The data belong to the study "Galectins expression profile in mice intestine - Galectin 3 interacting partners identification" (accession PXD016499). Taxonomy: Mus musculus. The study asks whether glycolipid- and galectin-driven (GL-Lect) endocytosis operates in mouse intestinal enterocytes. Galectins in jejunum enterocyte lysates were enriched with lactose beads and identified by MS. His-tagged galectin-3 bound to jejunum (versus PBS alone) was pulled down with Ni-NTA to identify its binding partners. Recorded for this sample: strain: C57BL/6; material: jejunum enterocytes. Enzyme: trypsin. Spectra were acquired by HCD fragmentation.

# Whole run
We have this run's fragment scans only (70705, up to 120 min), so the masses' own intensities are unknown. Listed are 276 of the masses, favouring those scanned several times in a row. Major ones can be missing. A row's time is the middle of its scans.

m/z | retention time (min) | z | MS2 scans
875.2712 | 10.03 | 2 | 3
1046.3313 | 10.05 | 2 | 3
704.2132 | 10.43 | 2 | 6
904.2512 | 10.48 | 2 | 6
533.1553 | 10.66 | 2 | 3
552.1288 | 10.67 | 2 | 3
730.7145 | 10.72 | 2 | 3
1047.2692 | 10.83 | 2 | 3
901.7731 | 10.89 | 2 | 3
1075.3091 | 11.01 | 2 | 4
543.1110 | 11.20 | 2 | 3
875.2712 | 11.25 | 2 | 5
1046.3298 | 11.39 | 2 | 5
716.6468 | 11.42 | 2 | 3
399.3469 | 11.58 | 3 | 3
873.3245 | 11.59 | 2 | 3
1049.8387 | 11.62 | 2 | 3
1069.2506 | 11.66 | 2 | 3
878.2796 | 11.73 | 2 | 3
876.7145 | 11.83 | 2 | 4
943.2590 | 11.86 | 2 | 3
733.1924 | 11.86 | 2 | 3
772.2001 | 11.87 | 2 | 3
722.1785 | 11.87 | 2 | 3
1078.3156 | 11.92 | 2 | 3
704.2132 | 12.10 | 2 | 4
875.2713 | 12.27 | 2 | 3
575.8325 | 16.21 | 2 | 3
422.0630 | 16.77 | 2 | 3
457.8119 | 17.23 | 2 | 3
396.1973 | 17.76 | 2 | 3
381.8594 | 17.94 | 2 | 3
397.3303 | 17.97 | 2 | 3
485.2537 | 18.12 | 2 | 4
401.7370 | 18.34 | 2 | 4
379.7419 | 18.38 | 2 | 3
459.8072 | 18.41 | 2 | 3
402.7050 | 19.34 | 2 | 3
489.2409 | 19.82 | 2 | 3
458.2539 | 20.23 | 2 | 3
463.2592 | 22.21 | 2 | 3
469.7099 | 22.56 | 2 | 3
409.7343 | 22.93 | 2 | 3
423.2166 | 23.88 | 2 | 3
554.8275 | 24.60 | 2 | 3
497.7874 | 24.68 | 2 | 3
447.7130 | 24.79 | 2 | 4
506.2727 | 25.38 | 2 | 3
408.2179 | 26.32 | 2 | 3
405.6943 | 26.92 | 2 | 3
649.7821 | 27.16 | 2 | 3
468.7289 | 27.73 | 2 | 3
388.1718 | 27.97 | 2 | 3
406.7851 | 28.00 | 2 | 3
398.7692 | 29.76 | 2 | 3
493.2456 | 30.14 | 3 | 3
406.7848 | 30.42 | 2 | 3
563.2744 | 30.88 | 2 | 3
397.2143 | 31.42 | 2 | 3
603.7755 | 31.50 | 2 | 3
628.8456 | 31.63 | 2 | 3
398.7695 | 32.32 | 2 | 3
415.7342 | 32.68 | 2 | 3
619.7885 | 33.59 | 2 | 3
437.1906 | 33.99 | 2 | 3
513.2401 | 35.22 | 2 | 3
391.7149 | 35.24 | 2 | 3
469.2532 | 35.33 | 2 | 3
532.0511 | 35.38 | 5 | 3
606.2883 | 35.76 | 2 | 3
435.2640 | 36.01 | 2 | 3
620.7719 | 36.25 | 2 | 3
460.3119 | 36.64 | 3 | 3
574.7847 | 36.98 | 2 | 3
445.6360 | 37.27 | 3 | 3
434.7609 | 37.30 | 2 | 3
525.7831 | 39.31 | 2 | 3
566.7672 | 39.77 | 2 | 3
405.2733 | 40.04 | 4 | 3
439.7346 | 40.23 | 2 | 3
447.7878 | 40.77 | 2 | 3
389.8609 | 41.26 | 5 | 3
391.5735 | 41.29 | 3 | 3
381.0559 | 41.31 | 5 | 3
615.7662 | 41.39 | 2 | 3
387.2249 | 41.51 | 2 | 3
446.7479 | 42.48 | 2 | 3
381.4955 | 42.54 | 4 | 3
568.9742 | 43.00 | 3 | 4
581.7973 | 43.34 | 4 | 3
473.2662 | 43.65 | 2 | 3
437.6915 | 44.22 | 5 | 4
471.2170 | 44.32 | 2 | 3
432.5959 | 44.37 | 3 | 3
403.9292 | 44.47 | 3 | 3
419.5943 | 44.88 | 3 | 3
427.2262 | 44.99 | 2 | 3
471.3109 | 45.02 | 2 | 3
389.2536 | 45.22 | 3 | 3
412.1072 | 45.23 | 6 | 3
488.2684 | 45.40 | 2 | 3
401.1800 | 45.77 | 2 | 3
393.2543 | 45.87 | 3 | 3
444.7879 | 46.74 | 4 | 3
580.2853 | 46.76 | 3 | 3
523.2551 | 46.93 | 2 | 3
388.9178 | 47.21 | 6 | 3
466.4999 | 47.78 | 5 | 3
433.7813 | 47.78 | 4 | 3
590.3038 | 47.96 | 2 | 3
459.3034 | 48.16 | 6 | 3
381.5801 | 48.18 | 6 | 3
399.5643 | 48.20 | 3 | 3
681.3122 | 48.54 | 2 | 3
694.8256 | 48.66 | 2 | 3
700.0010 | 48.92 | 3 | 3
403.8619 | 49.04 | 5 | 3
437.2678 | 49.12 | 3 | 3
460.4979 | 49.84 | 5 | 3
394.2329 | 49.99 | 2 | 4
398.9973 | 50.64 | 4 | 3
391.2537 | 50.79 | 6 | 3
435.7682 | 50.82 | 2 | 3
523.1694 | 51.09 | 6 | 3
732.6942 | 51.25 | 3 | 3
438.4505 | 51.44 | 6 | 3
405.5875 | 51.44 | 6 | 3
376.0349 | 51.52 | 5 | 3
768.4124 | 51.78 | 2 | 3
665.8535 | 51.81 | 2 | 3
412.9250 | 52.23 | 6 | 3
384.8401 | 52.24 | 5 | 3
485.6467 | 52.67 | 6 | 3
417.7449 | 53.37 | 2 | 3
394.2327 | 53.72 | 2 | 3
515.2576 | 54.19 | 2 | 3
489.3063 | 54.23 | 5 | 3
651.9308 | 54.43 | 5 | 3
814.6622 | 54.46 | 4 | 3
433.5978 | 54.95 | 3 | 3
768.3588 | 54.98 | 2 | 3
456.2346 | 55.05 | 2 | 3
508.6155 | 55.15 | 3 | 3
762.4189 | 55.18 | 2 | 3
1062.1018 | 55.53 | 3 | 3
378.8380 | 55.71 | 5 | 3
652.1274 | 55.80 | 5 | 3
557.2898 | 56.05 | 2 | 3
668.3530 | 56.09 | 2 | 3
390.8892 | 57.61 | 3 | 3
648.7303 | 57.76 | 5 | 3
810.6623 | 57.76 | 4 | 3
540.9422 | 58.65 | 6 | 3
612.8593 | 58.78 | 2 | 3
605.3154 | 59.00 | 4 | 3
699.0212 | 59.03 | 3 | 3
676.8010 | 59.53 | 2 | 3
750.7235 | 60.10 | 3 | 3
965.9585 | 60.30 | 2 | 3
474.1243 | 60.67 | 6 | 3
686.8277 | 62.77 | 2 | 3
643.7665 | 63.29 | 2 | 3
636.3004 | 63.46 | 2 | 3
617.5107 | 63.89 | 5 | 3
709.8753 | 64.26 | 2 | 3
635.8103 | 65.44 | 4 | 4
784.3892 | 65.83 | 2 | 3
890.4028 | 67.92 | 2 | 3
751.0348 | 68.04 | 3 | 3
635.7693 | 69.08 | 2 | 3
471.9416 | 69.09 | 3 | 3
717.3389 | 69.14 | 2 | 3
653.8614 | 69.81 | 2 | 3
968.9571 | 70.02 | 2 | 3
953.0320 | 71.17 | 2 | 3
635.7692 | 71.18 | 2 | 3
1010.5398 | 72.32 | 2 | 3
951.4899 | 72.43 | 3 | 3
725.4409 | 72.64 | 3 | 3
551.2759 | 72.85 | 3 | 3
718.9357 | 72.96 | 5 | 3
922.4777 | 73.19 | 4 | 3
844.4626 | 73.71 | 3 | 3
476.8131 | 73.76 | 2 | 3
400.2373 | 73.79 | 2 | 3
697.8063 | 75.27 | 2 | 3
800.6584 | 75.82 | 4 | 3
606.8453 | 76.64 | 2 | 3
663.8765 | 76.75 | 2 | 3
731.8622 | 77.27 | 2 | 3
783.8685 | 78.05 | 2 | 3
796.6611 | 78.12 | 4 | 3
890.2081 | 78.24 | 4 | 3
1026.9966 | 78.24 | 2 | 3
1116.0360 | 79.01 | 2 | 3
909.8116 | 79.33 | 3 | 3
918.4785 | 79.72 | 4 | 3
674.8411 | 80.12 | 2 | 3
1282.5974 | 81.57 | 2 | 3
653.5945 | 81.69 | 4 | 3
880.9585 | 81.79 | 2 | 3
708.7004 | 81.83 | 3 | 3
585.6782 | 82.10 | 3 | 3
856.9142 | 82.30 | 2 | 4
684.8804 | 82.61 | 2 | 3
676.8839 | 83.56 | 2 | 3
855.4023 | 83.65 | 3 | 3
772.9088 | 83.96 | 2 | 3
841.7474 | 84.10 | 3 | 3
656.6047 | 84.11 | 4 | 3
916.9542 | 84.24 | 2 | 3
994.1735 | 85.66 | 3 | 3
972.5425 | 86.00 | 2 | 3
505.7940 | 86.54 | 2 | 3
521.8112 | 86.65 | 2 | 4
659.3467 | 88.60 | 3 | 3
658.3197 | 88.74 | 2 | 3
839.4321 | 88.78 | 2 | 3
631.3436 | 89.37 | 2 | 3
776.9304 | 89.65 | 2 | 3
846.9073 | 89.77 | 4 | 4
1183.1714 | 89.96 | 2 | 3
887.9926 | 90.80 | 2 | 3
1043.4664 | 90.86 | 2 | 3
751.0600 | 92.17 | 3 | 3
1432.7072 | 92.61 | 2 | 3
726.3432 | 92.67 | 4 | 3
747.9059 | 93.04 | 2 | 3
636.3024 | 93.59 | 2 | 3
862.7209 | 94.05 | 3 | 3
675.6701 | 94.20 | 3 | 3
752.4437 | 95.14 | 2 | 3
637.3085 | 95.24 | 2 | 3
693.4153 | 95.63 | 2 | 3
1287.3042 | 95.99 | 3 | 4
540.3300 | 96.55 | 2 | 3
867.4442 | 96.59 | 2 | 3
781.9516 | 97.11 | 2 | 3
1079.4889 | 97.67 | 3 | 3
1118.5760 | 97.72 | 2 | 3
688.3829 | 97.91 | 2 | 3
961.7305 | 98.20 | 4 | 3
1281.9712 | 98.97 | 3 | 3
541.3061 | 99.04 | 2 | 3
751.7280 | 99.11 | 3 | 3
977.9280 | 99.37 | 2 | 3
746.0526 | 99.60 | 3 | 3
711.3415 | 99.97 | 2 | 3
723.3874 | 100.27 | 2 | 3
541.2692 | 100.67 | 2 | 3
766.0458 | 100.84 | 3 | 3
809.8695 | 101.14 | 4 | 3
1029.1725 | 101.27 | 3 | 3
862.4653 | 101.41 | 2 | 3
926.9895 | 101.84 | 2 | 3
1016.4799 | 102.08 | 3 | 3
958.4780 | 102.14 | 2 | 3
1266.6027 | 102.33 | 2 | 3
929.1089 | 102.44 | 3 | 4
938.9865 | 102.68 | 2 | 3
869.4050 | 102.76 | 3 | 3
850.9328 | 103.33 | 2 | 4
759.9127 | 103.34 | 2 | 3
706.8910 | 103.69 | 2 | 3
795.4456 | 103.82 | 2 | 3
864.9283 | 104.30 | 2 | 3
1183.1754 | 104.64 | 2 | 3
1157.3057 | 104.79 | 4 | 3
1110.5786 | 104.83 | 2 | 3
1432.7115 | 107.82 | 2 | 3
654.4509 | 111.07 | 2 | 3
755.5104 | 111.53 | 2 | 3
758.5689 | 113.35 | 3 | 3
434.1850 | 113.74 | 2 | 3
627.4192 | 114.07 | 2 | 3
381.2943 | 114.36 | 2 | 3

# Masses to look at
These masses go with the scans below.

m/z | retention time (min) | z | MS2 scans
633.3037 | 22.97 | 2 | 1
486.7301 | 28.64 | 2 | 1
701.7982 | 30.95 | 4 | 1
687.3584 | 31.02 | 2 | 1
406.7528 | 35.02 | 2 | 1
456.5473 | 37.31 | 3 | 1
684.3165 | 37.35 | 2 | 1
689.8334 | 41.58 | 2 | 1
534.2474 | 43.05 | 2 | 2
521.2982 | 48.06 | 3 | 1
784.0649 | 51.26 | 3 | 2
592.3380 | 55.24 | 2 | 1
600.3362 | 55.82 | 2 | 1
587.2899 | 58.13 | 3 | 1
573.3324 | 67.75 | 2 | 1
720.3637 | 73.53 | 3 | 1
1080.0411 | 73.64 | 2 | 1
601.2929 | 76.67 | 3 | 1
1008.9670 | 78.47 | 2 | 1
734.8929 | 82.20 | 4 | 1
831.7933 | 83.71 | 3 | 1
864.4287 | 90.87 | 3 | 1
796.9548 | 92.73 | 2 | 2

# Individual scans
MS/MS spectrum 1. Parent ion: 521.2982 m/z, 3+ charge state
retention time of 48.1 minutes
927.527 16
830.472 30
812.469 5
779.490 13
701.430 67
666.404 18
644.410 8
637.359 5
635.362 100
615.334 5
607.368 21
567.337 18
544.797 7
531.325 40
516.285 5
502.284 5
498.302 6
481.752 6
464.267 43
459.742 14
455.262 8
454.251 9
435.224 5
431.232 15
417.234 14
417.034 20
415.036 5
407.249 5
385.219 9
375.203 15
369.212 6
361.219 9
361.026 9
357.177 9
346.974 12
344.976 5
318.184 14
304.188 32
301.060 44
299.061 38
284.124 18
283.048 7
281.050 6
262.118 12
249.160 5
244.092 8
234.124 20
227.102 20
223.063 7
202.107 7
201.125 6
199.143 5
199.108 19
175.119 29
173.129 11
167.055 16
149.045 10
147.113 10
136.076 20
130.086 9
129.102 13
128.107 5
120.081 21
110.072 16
Marked peaks:
175.119  y1 +R
361.219  y3 +SV
531.325  y5 +GL
644.410  y6 +L
701.430  y7 +G
830.472  y8 +E
927.527  y9 +P
464.267  y9²⁺
385.219  b3 +LDR
498.302  b4 +L
635.362  b5 +H
318.184  b5²⁺
431.232  b7²⁺ +PE
459.742  b8²⁺ +G
516.285  b9²⁺ +L
544.797  b10²⁺ +G
812.469  y8-H2O
455.262  y9-H2O²⁺
201.125  a2
607.368  a5
199.108  int PE-CO
227.102  int PE
284.124  int PEG
357.177  int EGLG
407.249  int RLH
110.072  imm(H)
First choice: LDRLHPEGLGLSVR - 0.99

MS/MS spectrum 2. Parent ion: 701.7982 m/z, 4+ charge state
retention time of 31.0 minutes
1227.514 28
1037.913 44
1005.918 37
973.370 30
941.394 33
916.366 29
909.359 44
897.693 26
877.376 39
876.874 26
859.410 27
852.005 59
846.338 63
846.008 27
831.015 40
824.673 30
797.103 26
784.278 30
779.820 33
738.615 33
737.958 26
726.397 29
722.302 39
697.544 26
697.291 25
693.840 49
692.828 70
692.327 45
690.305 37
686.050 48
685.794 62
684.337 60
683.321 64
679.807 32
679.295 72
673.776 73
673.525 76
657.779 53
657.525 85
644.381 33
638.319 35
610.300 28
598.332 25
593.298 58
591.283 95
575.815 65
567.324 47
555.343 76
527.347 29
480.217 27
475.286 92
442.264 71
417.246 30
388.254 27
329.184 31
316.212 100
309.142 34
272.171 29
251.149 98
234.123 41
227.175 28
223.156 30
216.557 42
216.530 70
Marked peaks:
417.246  y3 +LER
591.283  y9²⁺
722.302  y11²⁺ +M(ox)D
779.820  y12²⁺ +D
973.370  y15²⁺ +EEE
1037.913  y16²⁺ +E
737.958  y17³⁺ +H
852.005  y20³⁺ +ENV
897.693  y21³⁺ +H
673.525  y21⁴⁺
251.149  b2 +IH
593.298  b5 +ENV
859.410  b7 +HE
690.305  y11-CH4SO²⁺
223.156  a2
685.794  precursor-CH4SO⁴⁺
697.291  precursor-H2O⁴⁺
697.544  precursor-NH3⁴⁺
480.217  int HENV
673.776  y21⁴⁺ M+1
686.050  precursor-CH4SO⁴⁺ M+1
First choice: IHENVHEEEEDM(ox)DSYQDRDLER - 0.90

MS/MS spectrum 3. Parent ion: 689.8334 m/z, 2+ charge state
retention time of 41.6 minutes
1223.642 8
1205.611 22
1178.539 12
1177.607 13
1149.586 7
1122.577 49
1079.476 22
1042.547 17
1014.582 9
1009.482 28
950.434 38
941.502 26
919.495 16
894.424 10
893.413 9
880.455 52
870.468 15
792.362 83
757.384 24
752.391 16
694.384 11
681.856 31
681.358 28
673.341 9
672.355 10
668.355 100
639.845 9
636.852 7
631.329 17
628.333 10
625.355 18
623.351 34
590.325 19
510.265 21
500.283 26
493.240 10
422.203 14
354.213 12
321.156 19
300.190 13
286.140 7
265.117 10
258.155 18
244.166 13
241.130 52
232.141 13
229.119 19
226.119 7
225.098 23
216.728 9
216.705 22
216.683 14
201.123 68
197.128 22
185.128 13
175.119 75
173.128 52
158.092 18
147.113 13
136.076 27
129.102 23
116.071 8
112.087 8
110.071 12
Marked peaks:
175.119  y1 +R
232.141  y2 +G
792.362  y7
893.413  y8 +T
950.434  y9 +G
1079.476  y10 +E
1178.539  y11 +V
201.123  b2 +SI
300.190  b3 +V
158.092  y1-NH3
173.128  a2
286.140  int VEG
112.087  imm(R-NH3)
136.076  imm(Y)
894.424  y8 M+1
First choice: SIVEGTPAYNDGR - 0.99
Looks chimeric with: TRLEQEIATYR/2 at m/z 690.37, with b2 258.155, b4 500.283, y4 510.265, y5 623.351, y6 752.391, b6 757.384, b7 870.468, y7 880.455, b8 941.502, b9 1042.547, y9 1122.577, b10 1205.611

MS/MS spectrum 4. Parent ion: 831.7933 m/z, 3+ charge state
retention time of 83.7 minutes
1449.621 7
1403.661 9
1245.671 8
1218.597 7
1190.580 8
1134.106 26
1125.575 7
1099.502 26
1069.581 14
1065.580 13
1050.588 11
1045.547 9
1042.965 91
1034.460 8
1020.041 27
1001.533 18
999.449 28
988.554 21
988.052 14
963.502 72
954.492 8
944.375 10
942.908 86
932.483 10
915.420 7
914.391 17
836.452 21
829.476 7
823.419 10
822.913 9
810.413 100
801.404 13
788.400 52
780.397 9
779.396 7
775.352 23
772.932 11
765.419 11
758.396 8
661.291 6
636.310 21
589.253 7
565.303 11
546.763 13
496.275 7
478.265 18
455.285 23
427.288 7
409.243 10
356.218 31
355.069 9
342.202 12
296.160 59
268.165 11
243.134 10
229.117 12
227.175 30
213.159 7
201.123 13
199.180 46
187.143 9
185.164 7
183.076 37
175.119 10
Marked peaks:
565.303  y5
765.419  y7 +TV
836.452  y8 +A
1050.588  y10 +TI
963.502  y18²⁺
1020.041  y19²⁺ +I
1069.581  y20²⁺ +V
1134.106  y21²⁺ +E
227.175  b2 +LL
356.218  b3 +E
455.285  b4 +V
1245.671  b11
772.932  b14²⁺ +PTT
829.476  b15²⁺ +I
954.492  y18-H2O²⁺
1125.575  y21-NH3²⁺
1065.580  b20-NH3²⁺
199.180  a2
427.288  a4
342.202  int LEV
First choice: LLEVIPSRYSSPTTIATVMSLSK - 0.90

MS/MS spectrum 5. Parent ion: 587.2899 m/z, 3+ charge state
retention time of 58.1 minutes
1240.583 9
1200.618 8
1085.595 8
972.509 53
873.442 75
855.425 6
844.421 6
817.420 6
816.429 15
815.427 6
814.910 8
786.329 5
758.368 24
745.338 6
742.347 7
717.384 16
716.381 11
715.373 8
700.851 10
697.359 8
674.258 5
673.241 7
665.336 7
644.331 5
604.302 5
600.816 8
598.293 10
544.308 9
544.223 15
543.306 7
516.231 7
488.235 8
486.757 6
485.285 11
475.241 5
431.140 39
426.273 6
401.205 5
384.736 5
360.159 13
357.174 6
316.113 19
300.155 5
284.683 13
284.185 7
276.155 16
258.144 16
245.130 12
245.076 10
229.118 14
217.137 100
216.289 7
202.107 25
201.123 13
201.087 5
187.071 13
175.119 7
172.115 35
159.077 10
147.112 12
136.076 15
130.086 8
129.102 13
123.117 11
Marked peaks:
147.112  y1 +K
276.155  y2 +E
488.235  y4 +PD
644.331  y5 +R
715.373  y6 +A
816.429  y7 +T
873.442  y8 +G
972.509  y9 +V
486.757  y9²⁺
1085.595  y10 +I
543.306  y10²⁺
1200.618  y11 +D
600.816  y11²⁺
665.336  y12²⁺ +E
700.851  y13²⁺ +A
758.368  y14²⁺ +D
814.910  y15²⁺ +L
245.130  b2 +ML
360.159  b3 +D
129.102  y1-H2O
130.086  y1-NH3
258.144  y2-H2O
697.359  y6-H2O
855.425  y8-H2O
217.137  a2
159.077  int GT
187.071  int DA
201.087  int AE
201.123  int LD-CO
229.118  int LD
245.076  int ED
300.155  int LDA
316.113  int DAE
431.140  int DAED
First choice: MLDAEDIVGTARPDEK - 0.99

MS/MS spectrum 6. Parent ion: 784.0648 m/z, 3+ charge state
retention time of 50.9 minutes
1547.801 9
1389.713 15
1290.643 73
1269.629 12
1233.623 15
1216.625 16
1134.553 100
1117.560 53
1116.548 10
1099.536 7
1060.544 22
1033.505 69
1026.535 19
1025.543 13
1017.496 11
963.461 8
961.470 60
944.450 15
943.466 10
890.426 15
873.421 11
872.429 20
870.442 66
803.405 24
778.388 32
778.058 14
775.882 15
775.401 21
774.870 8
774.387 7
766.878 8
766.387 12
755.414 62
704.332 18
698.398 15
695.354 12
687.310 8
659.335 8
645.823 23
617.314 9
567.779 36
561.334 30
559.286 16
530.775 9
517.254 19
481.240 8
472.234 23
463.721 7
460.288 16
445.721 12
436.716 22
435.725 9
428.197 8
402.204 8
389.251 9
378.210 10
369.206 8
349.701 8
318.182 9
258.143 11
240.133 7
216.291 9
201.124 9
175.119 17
Marked peaks: none
First choice: unassigned

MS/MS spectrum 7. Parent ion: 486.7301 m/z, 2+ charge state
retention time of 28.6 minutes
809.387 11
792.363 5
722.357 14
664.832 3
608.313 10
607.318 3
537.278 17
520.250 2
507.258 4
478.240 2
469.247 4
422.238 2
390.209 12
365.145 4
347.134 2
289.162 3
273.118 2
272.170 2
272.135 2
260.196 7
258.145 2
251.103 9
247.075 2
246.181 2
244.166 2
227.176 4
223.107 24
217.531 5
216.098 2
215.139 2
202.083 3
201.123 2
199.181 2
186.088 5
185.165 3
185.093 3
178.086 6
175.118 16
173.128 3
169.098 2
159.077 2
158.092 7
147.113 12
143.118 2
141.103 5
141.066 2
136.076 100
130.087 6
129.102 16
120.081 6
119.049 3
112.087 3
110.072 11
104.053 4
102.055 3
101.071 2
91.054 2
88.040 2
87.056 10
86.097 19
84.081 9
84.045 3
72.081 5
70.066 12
Marked peaks:
175.118  y1 +R
289.162  y2 +N
390.209  y3 +T
537.278  y4 +F
608.313  y5 +A
722.357  y6 +N
809.387  y7 +S
251.103  b2 +YS
365.145  b3 +N
158.092  y1-NH3
272.135  y2-NH3
520.250  y4-NH3
792.363  y7-NH3
347.134  b3-H2O
223.107  a2
186.088  int NA
202.083  int SN
216.098  int TN
273.118  int SNA
87.056  imm(N)
112.087  imm(R-NH3)
120.081  imm(F)
136.076  imm(Y)
First choice: YSNAFTNR - 0.99

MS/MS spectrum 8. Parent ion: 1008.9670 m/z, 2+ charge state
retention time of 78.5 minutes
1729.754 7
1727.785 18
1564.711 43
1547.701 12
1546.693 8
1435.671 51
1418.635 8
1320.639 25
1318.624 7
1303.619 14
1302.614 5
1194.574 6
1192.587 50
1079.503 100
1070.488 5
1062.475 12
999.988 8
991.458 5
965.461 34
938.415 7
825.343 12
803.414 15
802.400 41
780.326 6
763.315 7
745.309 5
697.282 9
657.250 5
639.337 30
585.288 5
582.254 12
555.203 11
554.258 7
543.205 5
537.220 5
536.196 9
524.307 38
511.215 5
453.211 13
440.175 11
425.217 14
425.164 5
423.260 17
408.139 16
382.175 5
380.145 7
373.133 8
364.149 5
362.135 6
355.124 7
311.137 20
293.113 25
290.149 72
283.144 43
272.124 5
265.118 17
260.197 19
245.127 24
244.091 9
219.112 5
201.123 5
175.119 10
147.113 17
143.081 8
Marked peaks:
147.113  y1 +K
260.197  y2 +I
423.260  y3 +Y
524.307  y4 +T
639.337  y5 +D
802.400  y6 +Y
965.461  y7 +Y
1079.503  y8 +N
1192.587  y9 +I
1320.639  y10 +Q
1435.671  y11 +D
1564.711  y12 +E
1727.785  y13 +Y
143.081  b2 +AA
290.149  b3 +F
453.211  b4 +Y
582.254  b5 +E
697.282  b6 +D
825.343  b7 +Q
1062.475  y8-NH3
1303.619  y10-NH3
1418.635  y11-NH3
1546.693  y12-H2O
1547.701  y12-NH3
425.217  a4
554.258  a5
219.112  int AF
244.091  int DQ
265.118  int TY
283.144  int FY-CO
293.113  int YE
311.137  int FY
355.124  int EDQ-H2O
362.135  int YDT-H2O
373.133  int EDQ
380.145  int YDT
382.175  int AFY
408.139  int YED
511.215  int AFYE
536.196  int YEDQ
543.205  int YYDT
First choice: AAFYEDQINYYDTYIK - 0.99

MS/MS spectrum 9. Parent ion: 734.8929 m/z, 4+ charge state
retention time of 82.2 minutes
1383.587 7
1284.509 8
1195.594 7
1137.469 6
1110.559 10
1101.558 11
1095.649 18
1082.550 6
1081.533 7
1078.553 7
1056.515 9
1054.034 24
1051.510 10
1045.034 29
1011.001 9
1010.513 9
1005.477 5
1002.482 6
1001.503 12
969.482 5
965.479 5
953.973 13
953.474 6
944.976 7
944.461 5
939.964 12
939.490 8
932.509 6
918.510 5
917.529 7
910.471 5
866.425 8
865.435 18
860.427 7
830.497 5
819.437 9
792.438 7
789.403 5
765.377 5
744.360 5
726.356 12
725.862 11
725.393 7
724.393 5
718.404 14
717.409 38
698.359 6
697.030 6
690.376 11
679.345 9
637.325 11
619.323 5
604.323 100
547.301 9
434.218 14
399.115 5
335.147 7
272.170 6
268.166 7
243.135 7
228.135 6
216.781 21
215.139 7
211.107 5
Marked peaks:
335.147  y2 +C(cam)R
434.218  y3 +V
547.301  y4 +L
604.323  y5 +G
717.409  y6 +L
830.497  y7 +L
917.529  y8 +S
969.482  b9
789.403  b14²⁺
910.471  b16²⁺ +LE
953.973  b17²⁺ +S
1010.513  b18²⁺ +L
1054.034  b19²⁺ +S
1110.559  b20²⁺ +L
944.976  b17-H2O²⁺
1001.503  b18-H2O²⁺
1045.034  b19-H2O²⁺
1101.558  b20-H2O²⁺
215.139  int LE-CO
243.135  int LE
First choice: ALEELAEGRKEDHVLESLSLLGLVC(cam)R - 0.90

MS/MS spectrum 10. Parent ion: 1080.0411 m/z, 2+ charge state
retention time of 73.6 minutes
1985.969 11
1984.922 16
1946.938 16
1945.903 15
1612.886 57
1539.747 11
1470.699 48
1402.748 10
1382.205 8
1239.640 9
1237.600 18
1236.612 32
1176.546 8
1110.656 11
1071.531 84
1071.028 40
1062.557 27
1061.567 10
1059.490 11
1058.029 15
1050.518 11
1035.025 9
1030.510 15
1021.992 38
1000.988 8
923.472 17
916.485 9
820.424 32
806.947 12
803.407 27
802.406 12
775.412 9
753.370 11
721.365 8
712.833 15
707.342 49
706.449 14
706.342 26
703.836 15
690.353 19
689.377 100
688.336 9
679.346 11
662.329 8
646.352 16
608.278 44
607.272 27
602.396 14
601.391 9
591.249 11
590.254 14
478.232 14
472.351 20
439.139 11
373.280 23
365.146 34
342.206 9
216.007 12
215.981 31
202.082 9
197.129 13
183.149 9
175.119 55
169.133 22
Marked peaks:
175.119  y1 +R
689.377  y5
1236.612  y10
1030.510  y16²⁺
197.129  b2 +VP
923.472  b7
1470.699  b12
1021.992  y16-NH3²⁺
169.133  a2
1071.028  precursor-H2O²⁺
1071.531  precursor-NH3²⁺
First choice: VPPFYYRPTFSDC(cam)QLLR - 0.90

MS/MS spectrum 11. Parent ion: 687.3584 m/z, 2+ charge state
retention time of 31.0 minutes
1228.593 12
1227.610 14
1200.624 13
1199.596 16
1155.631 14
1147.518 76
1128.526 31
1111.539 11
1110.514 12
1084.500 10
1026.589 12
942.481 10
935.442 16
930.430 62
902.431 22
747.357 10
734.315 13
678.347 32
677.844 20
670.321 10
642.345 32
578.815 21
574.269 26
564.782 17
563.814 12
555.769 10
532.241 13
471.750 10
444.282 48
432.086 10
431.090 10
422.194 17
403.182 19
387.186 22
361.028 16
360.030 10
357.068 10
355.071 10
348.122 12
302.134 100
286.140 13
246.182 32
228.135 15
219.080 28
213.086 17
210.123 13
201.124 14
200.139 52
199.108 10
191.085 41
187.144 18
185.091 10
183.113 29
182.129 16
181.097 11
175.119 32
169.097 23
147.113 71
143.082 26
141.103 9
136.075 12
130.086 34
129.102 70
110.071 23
Marked peaks:
147.113  y1 +K
246.182  y2 +V
444.282  y4 +PT
1026.589  y9
1155.631  y10 +E
219.080  b2 +SM
348.122  b3 +E
734.315  b6 +ETR
930.430  b8 +PV
1128.526  b10 +PT
564.782  b10²⁺
1227.610  b11 +V
129.102  y1-H2O
130.086  y1-NH3
1110.514  b10-H2O
555.769  b10-H2O²⁺
191.085  a2
678.347  precursor-H2O²⁺
First choice: SMEETRPVPTVK - 0.98

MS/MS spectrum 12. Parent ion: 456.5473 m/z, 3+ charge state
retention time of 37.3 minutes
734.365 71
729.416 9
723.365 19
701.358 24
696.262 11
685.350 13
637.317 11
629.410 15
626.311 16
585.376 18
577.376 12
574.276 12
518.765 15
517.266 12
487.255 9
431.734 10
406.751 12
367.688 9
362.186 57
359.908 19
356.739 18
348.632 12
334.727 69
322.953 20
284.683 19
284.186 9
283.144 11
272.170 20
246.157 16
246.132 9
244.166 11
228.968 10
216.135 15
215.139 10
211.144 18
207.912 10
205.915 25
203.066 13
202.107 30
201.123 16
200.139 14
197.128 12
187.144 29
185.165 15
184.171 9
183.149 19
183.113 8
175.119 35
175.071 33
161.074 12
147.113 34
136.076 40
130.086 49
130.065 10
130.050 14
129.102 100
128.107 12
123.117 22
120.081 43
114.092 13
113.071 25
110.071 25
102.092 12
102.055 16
Marked peaks:
175.119  y1 +R
272.170  y2 +P
202.107  y3²⁺ +M
637.317  y5 +SF
734.365  y6 +P
367.688  y6²⁺
431.734  y7²⁺ +K
518.765  y9²⁺ +SS
203.066  b2 +DS
574.276  y10-H2O²⁺
175.071  a2
102.055  imm(E)
120.081  imm(F)
First choice: DSESSKPSFMPR - 0.99

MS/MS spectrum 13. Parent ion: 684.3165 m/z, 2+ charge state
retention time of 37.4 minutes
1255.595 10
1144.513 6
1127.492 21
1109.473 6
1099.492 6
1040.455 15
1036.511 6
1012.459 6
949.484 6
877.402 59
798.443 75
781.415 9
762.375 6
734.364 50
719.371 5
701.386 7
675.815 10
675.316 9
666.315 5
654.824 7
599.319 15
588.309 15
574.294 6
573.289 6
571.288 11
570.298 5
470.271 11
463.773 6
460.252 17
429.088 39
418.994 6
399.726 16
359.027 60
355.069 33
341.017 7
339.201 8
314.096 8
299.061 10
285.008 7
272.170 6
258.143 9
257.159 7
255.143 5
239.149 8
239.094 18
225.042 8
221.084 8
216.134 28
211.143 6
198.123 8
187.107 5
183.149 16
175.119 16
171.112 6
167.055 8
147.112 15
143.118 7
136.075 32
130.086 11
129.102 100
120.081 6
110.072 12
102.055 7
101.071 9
The same neutral mass as scan 12, at another charge and at about the same time. Recurring here: that scan's y1, y2 and y6.
Marked peaks:
175.119  y1 +R
272.170  y2 +P
734.364  y6
949.484  y8 +SK
1036.511  y9 +S
255.143  y2-NH3
314.096  b3-H2O
675.316  precursor-H2O²⁺
675.815  precursor-NH3²⁺
102.055  imm(E)
120.081  imm(F)
First choice: DSESSKPSFMPR - 0.90
Looks chimeric with: VRVDEYDYSKPIQGQQK/3 at m/z 685.02, with y1 147.112, y4 460.252, b4 470.271, y5 588.309, y6 701.386, b6 762.375, y7 798.443, b7 877.402, b9 1127.492, b10 1255.595

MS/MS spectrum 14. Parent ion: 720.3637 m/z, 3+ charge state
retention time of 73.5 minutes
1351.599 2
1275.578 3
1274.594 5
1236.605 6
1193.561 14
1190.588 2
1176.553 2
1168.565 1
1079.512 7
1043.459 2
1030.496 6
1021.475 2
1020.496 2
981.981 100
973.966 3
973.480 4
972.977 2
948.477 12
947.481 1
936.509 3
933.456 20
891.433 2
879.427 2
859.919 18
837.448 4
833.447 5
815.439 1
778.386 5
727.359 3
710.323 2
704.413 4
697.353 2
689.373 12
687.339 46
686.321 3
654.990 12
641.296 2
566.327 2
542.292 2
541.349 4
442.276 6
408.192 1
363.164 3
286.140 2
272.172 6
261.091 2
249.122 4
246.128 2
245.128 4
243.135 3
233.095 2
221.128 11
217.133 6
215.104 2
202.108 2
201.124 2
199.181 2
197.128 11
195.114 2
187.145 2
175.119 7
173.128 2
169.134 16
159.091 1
The same neutral mass as scan 10, in a different charge state and at about the same time. Recurring here: scan 10's b2, y1, y5, y10 and y16²⁺.
Marked peaks:
175.119  y1 +R
689.373  y5
891.433  y7 +SD
1236.605  y10 +PTF
778.386  y12²⁺ +YR
859.919  y13²⁺ +Y
933.456  y14²⁺ +F
981.981  y15²⁺ +P
654.990  y15³⁺
1030.496  y16²⁺ +P
687.339  y16³⁺
197.128  b2 +VP
1020.496  y8-H2O
1021.475  y8-NH3
972.977  y15-H2O²⁺
169.134  a2
195.114  int PP
217.133  int PF-CO
245.128  int PF
408.192  int PFY
727.359  int PFYYR
973.480  y15-H2O²⁺ M+1
First choice: VPPFYYRPTFSDC(cam)QLLR - 0.99
Looks chimeric with: TFNMDEYVGLPR/2 at m/z 721.34, with b2 249.122, y2 272.172, b3 363.164, y4 442.276, y5 541.349, y6 704.413, y7 833.447, y8 948.477, y9 1079.512, y10 1193.561

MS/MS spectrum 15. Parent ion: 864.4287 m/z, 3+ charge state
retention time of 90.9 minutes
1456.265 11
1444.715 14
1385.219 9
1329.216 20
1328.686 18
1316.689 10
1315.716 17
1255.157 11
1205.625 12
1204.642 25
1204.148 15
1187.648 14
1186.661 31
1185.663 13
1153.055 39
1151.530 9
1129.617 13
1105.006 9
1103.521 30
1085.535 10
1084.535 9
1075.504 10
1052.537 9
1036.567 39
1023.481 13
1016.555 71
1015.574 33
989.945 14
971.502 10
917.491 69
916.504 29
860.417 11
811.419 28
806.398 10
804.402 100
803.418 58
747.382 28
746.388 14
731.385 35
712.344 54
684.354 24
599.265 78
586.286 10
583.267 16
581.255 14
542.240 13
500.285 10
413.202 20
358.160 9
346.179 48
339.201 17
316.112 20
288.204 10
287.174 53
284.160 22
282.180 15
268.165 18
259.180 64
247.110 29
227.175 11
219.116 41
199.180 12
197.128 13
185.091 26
Marked peaks:
586.286  y4
1084.535  y8
989.945  y15²⁺
1103.521  y18²⁺ +GGI
1153.055  y19²⁺ +V
287.174  b2 +(+26)-IF
500.285  b5 +VGG
259.180  a2
1085.535  y8 M+1
First choice: (+26)-IFVGGIKEDTEEYNLRDYFEK - 0.35

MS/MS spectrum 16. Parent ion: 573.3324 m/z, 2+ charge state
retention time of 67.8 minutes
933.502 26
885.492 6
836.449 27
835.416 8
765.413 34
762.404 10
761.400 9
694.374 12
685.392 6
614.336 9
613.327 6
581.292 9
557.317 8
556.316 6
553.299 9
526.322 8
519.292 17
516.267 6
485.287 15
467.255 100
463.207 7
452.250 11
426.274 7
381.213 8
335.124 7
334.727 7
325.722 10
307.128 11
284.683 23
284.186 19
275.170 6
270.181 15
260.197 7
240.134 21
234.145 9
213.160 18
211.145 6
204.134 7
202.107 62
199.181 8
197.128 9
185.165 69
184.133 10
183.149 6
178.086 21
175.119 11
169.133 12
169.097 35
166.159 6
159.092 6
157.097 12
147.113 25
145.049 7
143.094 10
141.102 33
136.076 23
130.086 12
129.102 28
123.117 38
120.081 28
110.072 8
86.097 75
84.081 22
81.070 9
Marked peaks:
147.113  y1 +K
234.145  y2 +S
381.213  y3 +F
452.250  y4 +A
581.292  y5 +E
694.374  y6 +L
765.413  y7 +A
836.449  y8 +A
933.502  y9 +P
467.255  y9²⁺
213.160  b2 +VI
129.102  y1-H2O
130.086  y1-NH3
185.165  a2
141.102  int PA-CO
169.097  int PA
183.149  int IP-CO
211.145  int IP
240.134  int PAA
553.299  int PAALEA
84.081  imm(K-NH3)
86.097  imm(L/I)
120.081  imm(F)
First choice: VIPAALEAFSK - 0.99

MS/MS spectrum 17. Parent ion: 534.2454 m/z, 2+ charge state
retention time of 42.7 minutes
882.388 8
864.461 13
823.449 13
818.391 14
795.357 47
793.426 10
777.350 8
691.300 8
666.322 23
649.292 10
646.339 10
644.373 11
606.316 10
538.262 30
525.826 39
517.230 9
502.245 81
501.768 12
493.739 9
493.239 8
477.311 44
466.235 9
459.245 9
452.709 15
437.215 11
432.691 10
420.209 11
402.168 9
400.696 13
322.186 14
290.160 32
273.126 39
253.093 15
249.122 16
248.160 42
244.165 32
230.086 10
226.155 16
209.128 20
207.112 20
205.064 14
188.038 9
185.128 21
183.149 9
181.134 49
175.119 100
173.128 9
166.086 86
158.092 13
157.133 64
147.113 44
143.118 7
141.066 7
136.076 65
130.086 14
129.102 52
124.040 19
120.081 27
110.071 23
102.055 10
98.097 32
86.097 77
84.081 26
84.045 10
Marked peaks:
175.119  y1 +R
437.215  y3 +FD
538.262  y4 +T
666.322  y5 +Q
795.357  y6 +E
273.126  b2 +(+26)-VM(ox)
402.168  b3 +E
158.092  y1-NH3
649.292  y5-NH3
777.350  y6-H2O
209.128  b2-CH4SO
98.097  a1
502.245  precursor-CH4SO²⁺
84.045  imm(E-H2O)
102.055  imm(E)
120.081  imm(F)
First choice: (+26)-VM(ox)EQTFDR - 0.85

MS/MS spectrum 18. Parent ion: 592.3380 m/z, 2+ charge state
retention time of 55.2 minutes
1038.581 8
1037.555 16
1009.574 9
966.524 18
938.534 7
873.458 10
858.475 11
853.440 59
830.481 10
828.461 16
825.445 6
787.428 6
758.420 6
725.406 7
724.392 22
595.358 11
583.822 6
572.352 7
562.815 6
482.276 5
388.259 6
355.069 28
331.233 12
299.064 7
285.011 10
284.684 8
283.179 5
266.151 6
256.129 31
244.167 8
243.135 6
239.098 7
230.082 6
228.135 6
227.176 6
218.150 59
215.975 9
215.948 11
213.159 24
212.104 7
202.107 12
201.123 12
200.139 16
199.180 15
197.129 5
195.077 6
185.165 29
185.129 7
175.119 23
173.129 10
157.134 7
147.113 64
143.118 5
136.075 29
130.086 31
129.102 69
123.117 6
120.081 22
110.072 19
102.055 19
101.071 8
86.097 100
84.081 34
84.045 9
Marked peaks:
147.113  y1 +K
218.150  y2 +A
331.233  y3 +I
482.276  b4
595.358  b5 +L
724.392  b6 +E
853.440  b7 +E
966.524  b8 +I
1037.555  b9 +A
129.102  y1-H2O
130.086  y1-NH3
200.139  y2-H2O
201.123  y2-NH3
825.445  a7
938.534  a8
583.822  precursor-NH3²⁺
84.045  imm(E-H2O)
84.081  imm(K-NH3)
86.097  imm(L/I)
102.055  imm(E)
First choice: (+26)-RGEILEEIAK - 0.55

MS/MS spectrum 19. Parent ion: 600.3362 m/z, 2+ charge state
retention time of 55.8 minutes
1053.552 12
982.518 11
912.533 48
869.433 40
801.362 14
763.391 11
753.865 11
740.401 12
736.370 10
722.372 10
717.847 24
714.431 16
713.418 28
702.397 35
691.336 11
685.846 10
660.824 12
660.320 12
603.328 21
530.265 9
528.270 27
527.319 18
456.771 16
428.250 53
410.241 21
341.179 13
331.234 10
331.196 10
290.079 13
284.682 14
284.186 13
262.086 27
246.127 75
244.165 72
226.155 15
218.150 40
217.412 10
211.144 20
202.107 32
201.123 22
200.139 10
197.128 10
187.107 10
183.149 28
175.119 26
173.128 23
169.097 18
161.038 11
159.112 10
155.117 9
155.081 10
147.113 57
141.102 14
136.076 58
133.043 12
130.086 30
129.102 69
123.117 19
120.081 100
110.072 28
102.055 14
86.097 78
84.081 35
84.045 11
Marked peaks:
147.113  y1 +K
218.150  y2 +A
331.234  y3 +I
702.397  y6 +LEE
740.401  b6
869.433  b7 +E
982.518  b8 +I
1053.552  b9 +A
129.102  y1-H2O
130.086  y1-NH3
200.139  y2-H2O
201.123  y2-NH3
722.372  b6-H2O
84.045  imm(E-H2O)
84.081  imm(K-NH3)
86.097  imm(L/I)
102.055  imm(E)
First choice: (ac)-RGEILEEIAK - 0.70

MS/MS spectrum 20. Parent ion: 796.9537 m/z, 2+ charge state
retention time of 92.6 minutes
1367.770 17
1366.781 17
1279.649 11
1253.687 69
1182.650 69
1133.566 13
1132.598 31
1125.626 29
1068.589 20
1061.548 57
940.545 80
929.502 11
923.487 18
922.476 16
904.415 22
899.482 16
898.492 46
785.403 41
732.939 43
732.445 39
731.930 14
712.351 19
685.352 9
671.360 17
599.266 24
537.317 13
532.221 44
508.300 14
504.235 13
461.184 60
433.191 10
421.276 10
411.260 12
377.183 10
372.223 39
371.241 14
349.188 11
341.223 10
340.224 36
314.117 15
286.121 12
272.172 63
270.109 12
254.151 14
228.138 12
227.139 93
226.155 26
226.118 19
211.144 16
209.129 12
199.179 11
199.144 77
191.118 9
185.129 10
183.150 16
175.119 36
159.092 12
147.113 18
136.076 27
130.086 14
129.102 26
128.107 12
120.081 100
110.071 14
Marked peaks:
175.119  y1 +R
940.545  y8
1125.626  y11 +GGA
1182.650  y12 +G
1253.687  y13 +A
1366.781  y14 +I
227.139  b2 +(ac)-AL
340.224  b3 +I
411.260  b4 +A
209.129  b2-H2O
199.144  a2
226.118  int GAP
First choice: (ac)-ALIAGGGAPEIELALR - 0.35

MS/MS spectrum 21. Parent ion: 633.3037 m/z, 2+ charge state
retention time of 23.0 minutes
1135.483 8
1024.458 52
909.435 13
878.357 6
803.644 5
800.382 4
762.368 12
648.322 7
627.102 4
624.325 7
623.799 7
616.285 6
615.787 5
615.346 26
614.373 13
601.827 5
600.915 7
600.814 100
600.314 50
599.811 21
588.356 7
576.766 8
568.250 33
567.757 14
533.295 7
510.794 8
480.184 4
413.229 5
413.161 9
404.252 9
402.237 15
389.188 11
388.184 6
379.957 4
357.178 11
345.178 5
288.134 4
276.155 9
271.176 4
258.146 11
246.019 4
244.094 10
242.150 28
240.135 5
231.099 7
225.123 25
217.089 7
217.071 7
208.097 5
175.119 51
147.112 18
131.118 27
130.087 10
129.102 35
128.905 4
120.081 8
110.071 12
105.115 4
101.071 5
Marked peaks:
147.112  y1 +K
276.155  y2 +E
404.252  y3 +K
533.295  y4 +E
648.322  y5 +D
762.368  y6 +N
909.435  y7 +F
1024.458  y8 +D
576.766  y9²⁺ +Q
242.150  b2 +IQ
357.178  b3 +D
129.102  y1-H2O
130.087  y1-NH3
258.146  y2-H2O
567.757  y9-H2O²⁺
568.250  y9-NH3²⁺
225.123  b2-NH3
101.071  imm(Q)
120.081  imm(F)
First choice: IQDFNDEKEK - 0.99

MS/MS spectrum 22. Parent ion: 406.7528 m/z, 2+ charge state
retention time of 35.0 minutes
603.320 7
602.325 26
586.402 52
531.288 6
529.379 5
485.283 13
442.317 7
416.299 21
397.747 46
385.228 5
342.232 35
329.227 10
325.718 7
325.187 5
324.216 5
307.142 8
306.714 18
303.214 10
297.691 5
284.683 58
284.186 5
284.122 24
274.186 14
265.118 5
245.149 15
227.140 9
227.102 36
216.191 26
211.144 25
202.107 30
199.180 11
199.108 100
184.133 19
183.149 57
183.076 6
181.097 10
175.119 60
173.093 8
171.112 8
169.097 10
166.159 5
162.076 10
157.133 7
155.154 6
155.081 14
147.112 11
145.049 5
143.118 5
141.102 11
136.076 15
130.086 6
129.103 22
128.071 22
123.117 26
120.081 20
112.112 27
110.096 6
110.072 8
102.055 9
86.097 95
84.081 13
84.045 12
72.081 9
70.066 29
Marked peaks:
175.119  y1 +R
303.214  y2 +K
416.299  y3 +L
529.379  y4 +L
586.402  y5 +G
329.227  y6²⁺ +A
227.102  b2 +(+26)-EA
284.122  b3 +G
128.071  a1
199.108  a2
397.747  precursor-H2O²⁺
84.045  imm(E-H2O)
84.081  imm(K-NH3)
86.097  imm(L/I)
102.055  imm(E)
First choice: (+26)-EAGLLKR - 0.70

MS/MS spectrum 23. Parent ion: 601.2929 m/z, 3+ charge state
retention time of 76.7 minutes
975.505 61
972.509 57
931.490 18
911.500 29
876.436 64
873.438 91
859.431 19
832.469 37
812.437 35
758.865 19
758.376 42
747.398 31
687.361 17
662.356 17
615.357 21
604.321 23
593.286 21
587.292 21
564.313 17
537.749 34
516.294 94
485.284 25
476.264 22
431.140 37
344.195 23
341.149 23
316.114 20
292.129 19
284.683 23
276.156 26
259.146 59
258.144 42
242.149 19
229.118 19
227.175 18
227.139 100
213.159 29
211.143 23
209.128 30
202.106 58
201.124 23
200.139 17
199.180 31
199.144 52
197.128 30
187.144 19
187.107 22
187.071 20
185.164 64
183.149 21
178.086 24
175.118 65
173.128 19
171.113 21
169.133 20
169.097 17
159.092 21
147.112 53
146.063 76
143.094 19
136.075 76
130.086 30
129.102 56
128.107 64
Marked peaks:
147.112  y1 +K
276.156  y2 +E
873.438  y8
972.509  y9 +V
758.376  y14²⁺
129.102  y1-H2O
130.086  y1-NH3
258.144  y2-H2O
146.063  a1
259.146  a2
316.114  int DAE
431.140  int DAED
First choice: (+26)-M(ox)LDAEDIVGTARPDEK - 0.35

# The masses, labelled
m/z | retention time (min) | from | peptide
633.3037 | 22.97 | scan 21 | IQDFNDEKEK
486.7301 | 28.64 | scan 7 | YSNAFTNR
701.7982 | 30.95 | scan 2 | IHENVHEEEEDM(ox)DSYQDRDLER
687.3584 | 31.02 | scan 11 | SMEETRPVPTVK
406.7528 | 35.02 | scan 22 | (+26)-EAGLLKR (uncertain)
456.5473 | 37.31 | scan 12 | DSESSKPSFMPR
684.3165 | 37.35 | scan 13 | DSESSKPSFMPR
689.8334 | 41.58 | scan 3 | SIVEGTPAYNDGR
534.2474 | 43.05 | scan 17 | (+26)-VM(ox)EQTFDR
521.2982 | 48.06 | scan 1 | LDRLHPEGLGLSVR
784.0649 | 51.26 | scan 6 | unknown
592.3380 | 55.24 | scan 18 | (+26)-RGEILEEIAK (uncertain)
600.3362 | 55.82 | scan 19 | (ac)-RGEILEEIAK (uncertain)
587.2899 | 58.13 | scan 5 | MLDAEDIVGTARPDEK
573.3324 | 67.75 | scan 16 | VIPAALEAFSK
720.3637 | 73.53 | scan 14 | VPPFYYRPTFSDC(cam)QLLR
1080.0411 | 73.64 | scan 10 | VPPFYYRPTFSDC(cam)QLLR
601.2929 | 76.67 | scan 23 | (+26)-M(ox)LDAEDIVGTARPDEK (only a guess)
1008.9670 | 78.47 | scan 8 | AAFYEDQINYYDTYIK
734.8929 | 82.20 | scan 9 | ALEELAEGRKEDHVLESLSLLGLVC(cam)R
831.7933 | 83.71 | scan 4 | LLEVIPSRYSSPTTIATVMSLSK
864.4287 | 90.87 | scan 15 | (+26)-IFVGGIKEDTEEYNLRDYFEK (only a guess)
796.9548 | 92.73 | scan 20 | (ac)-ALIAGGGAPEIELALR (only a guess)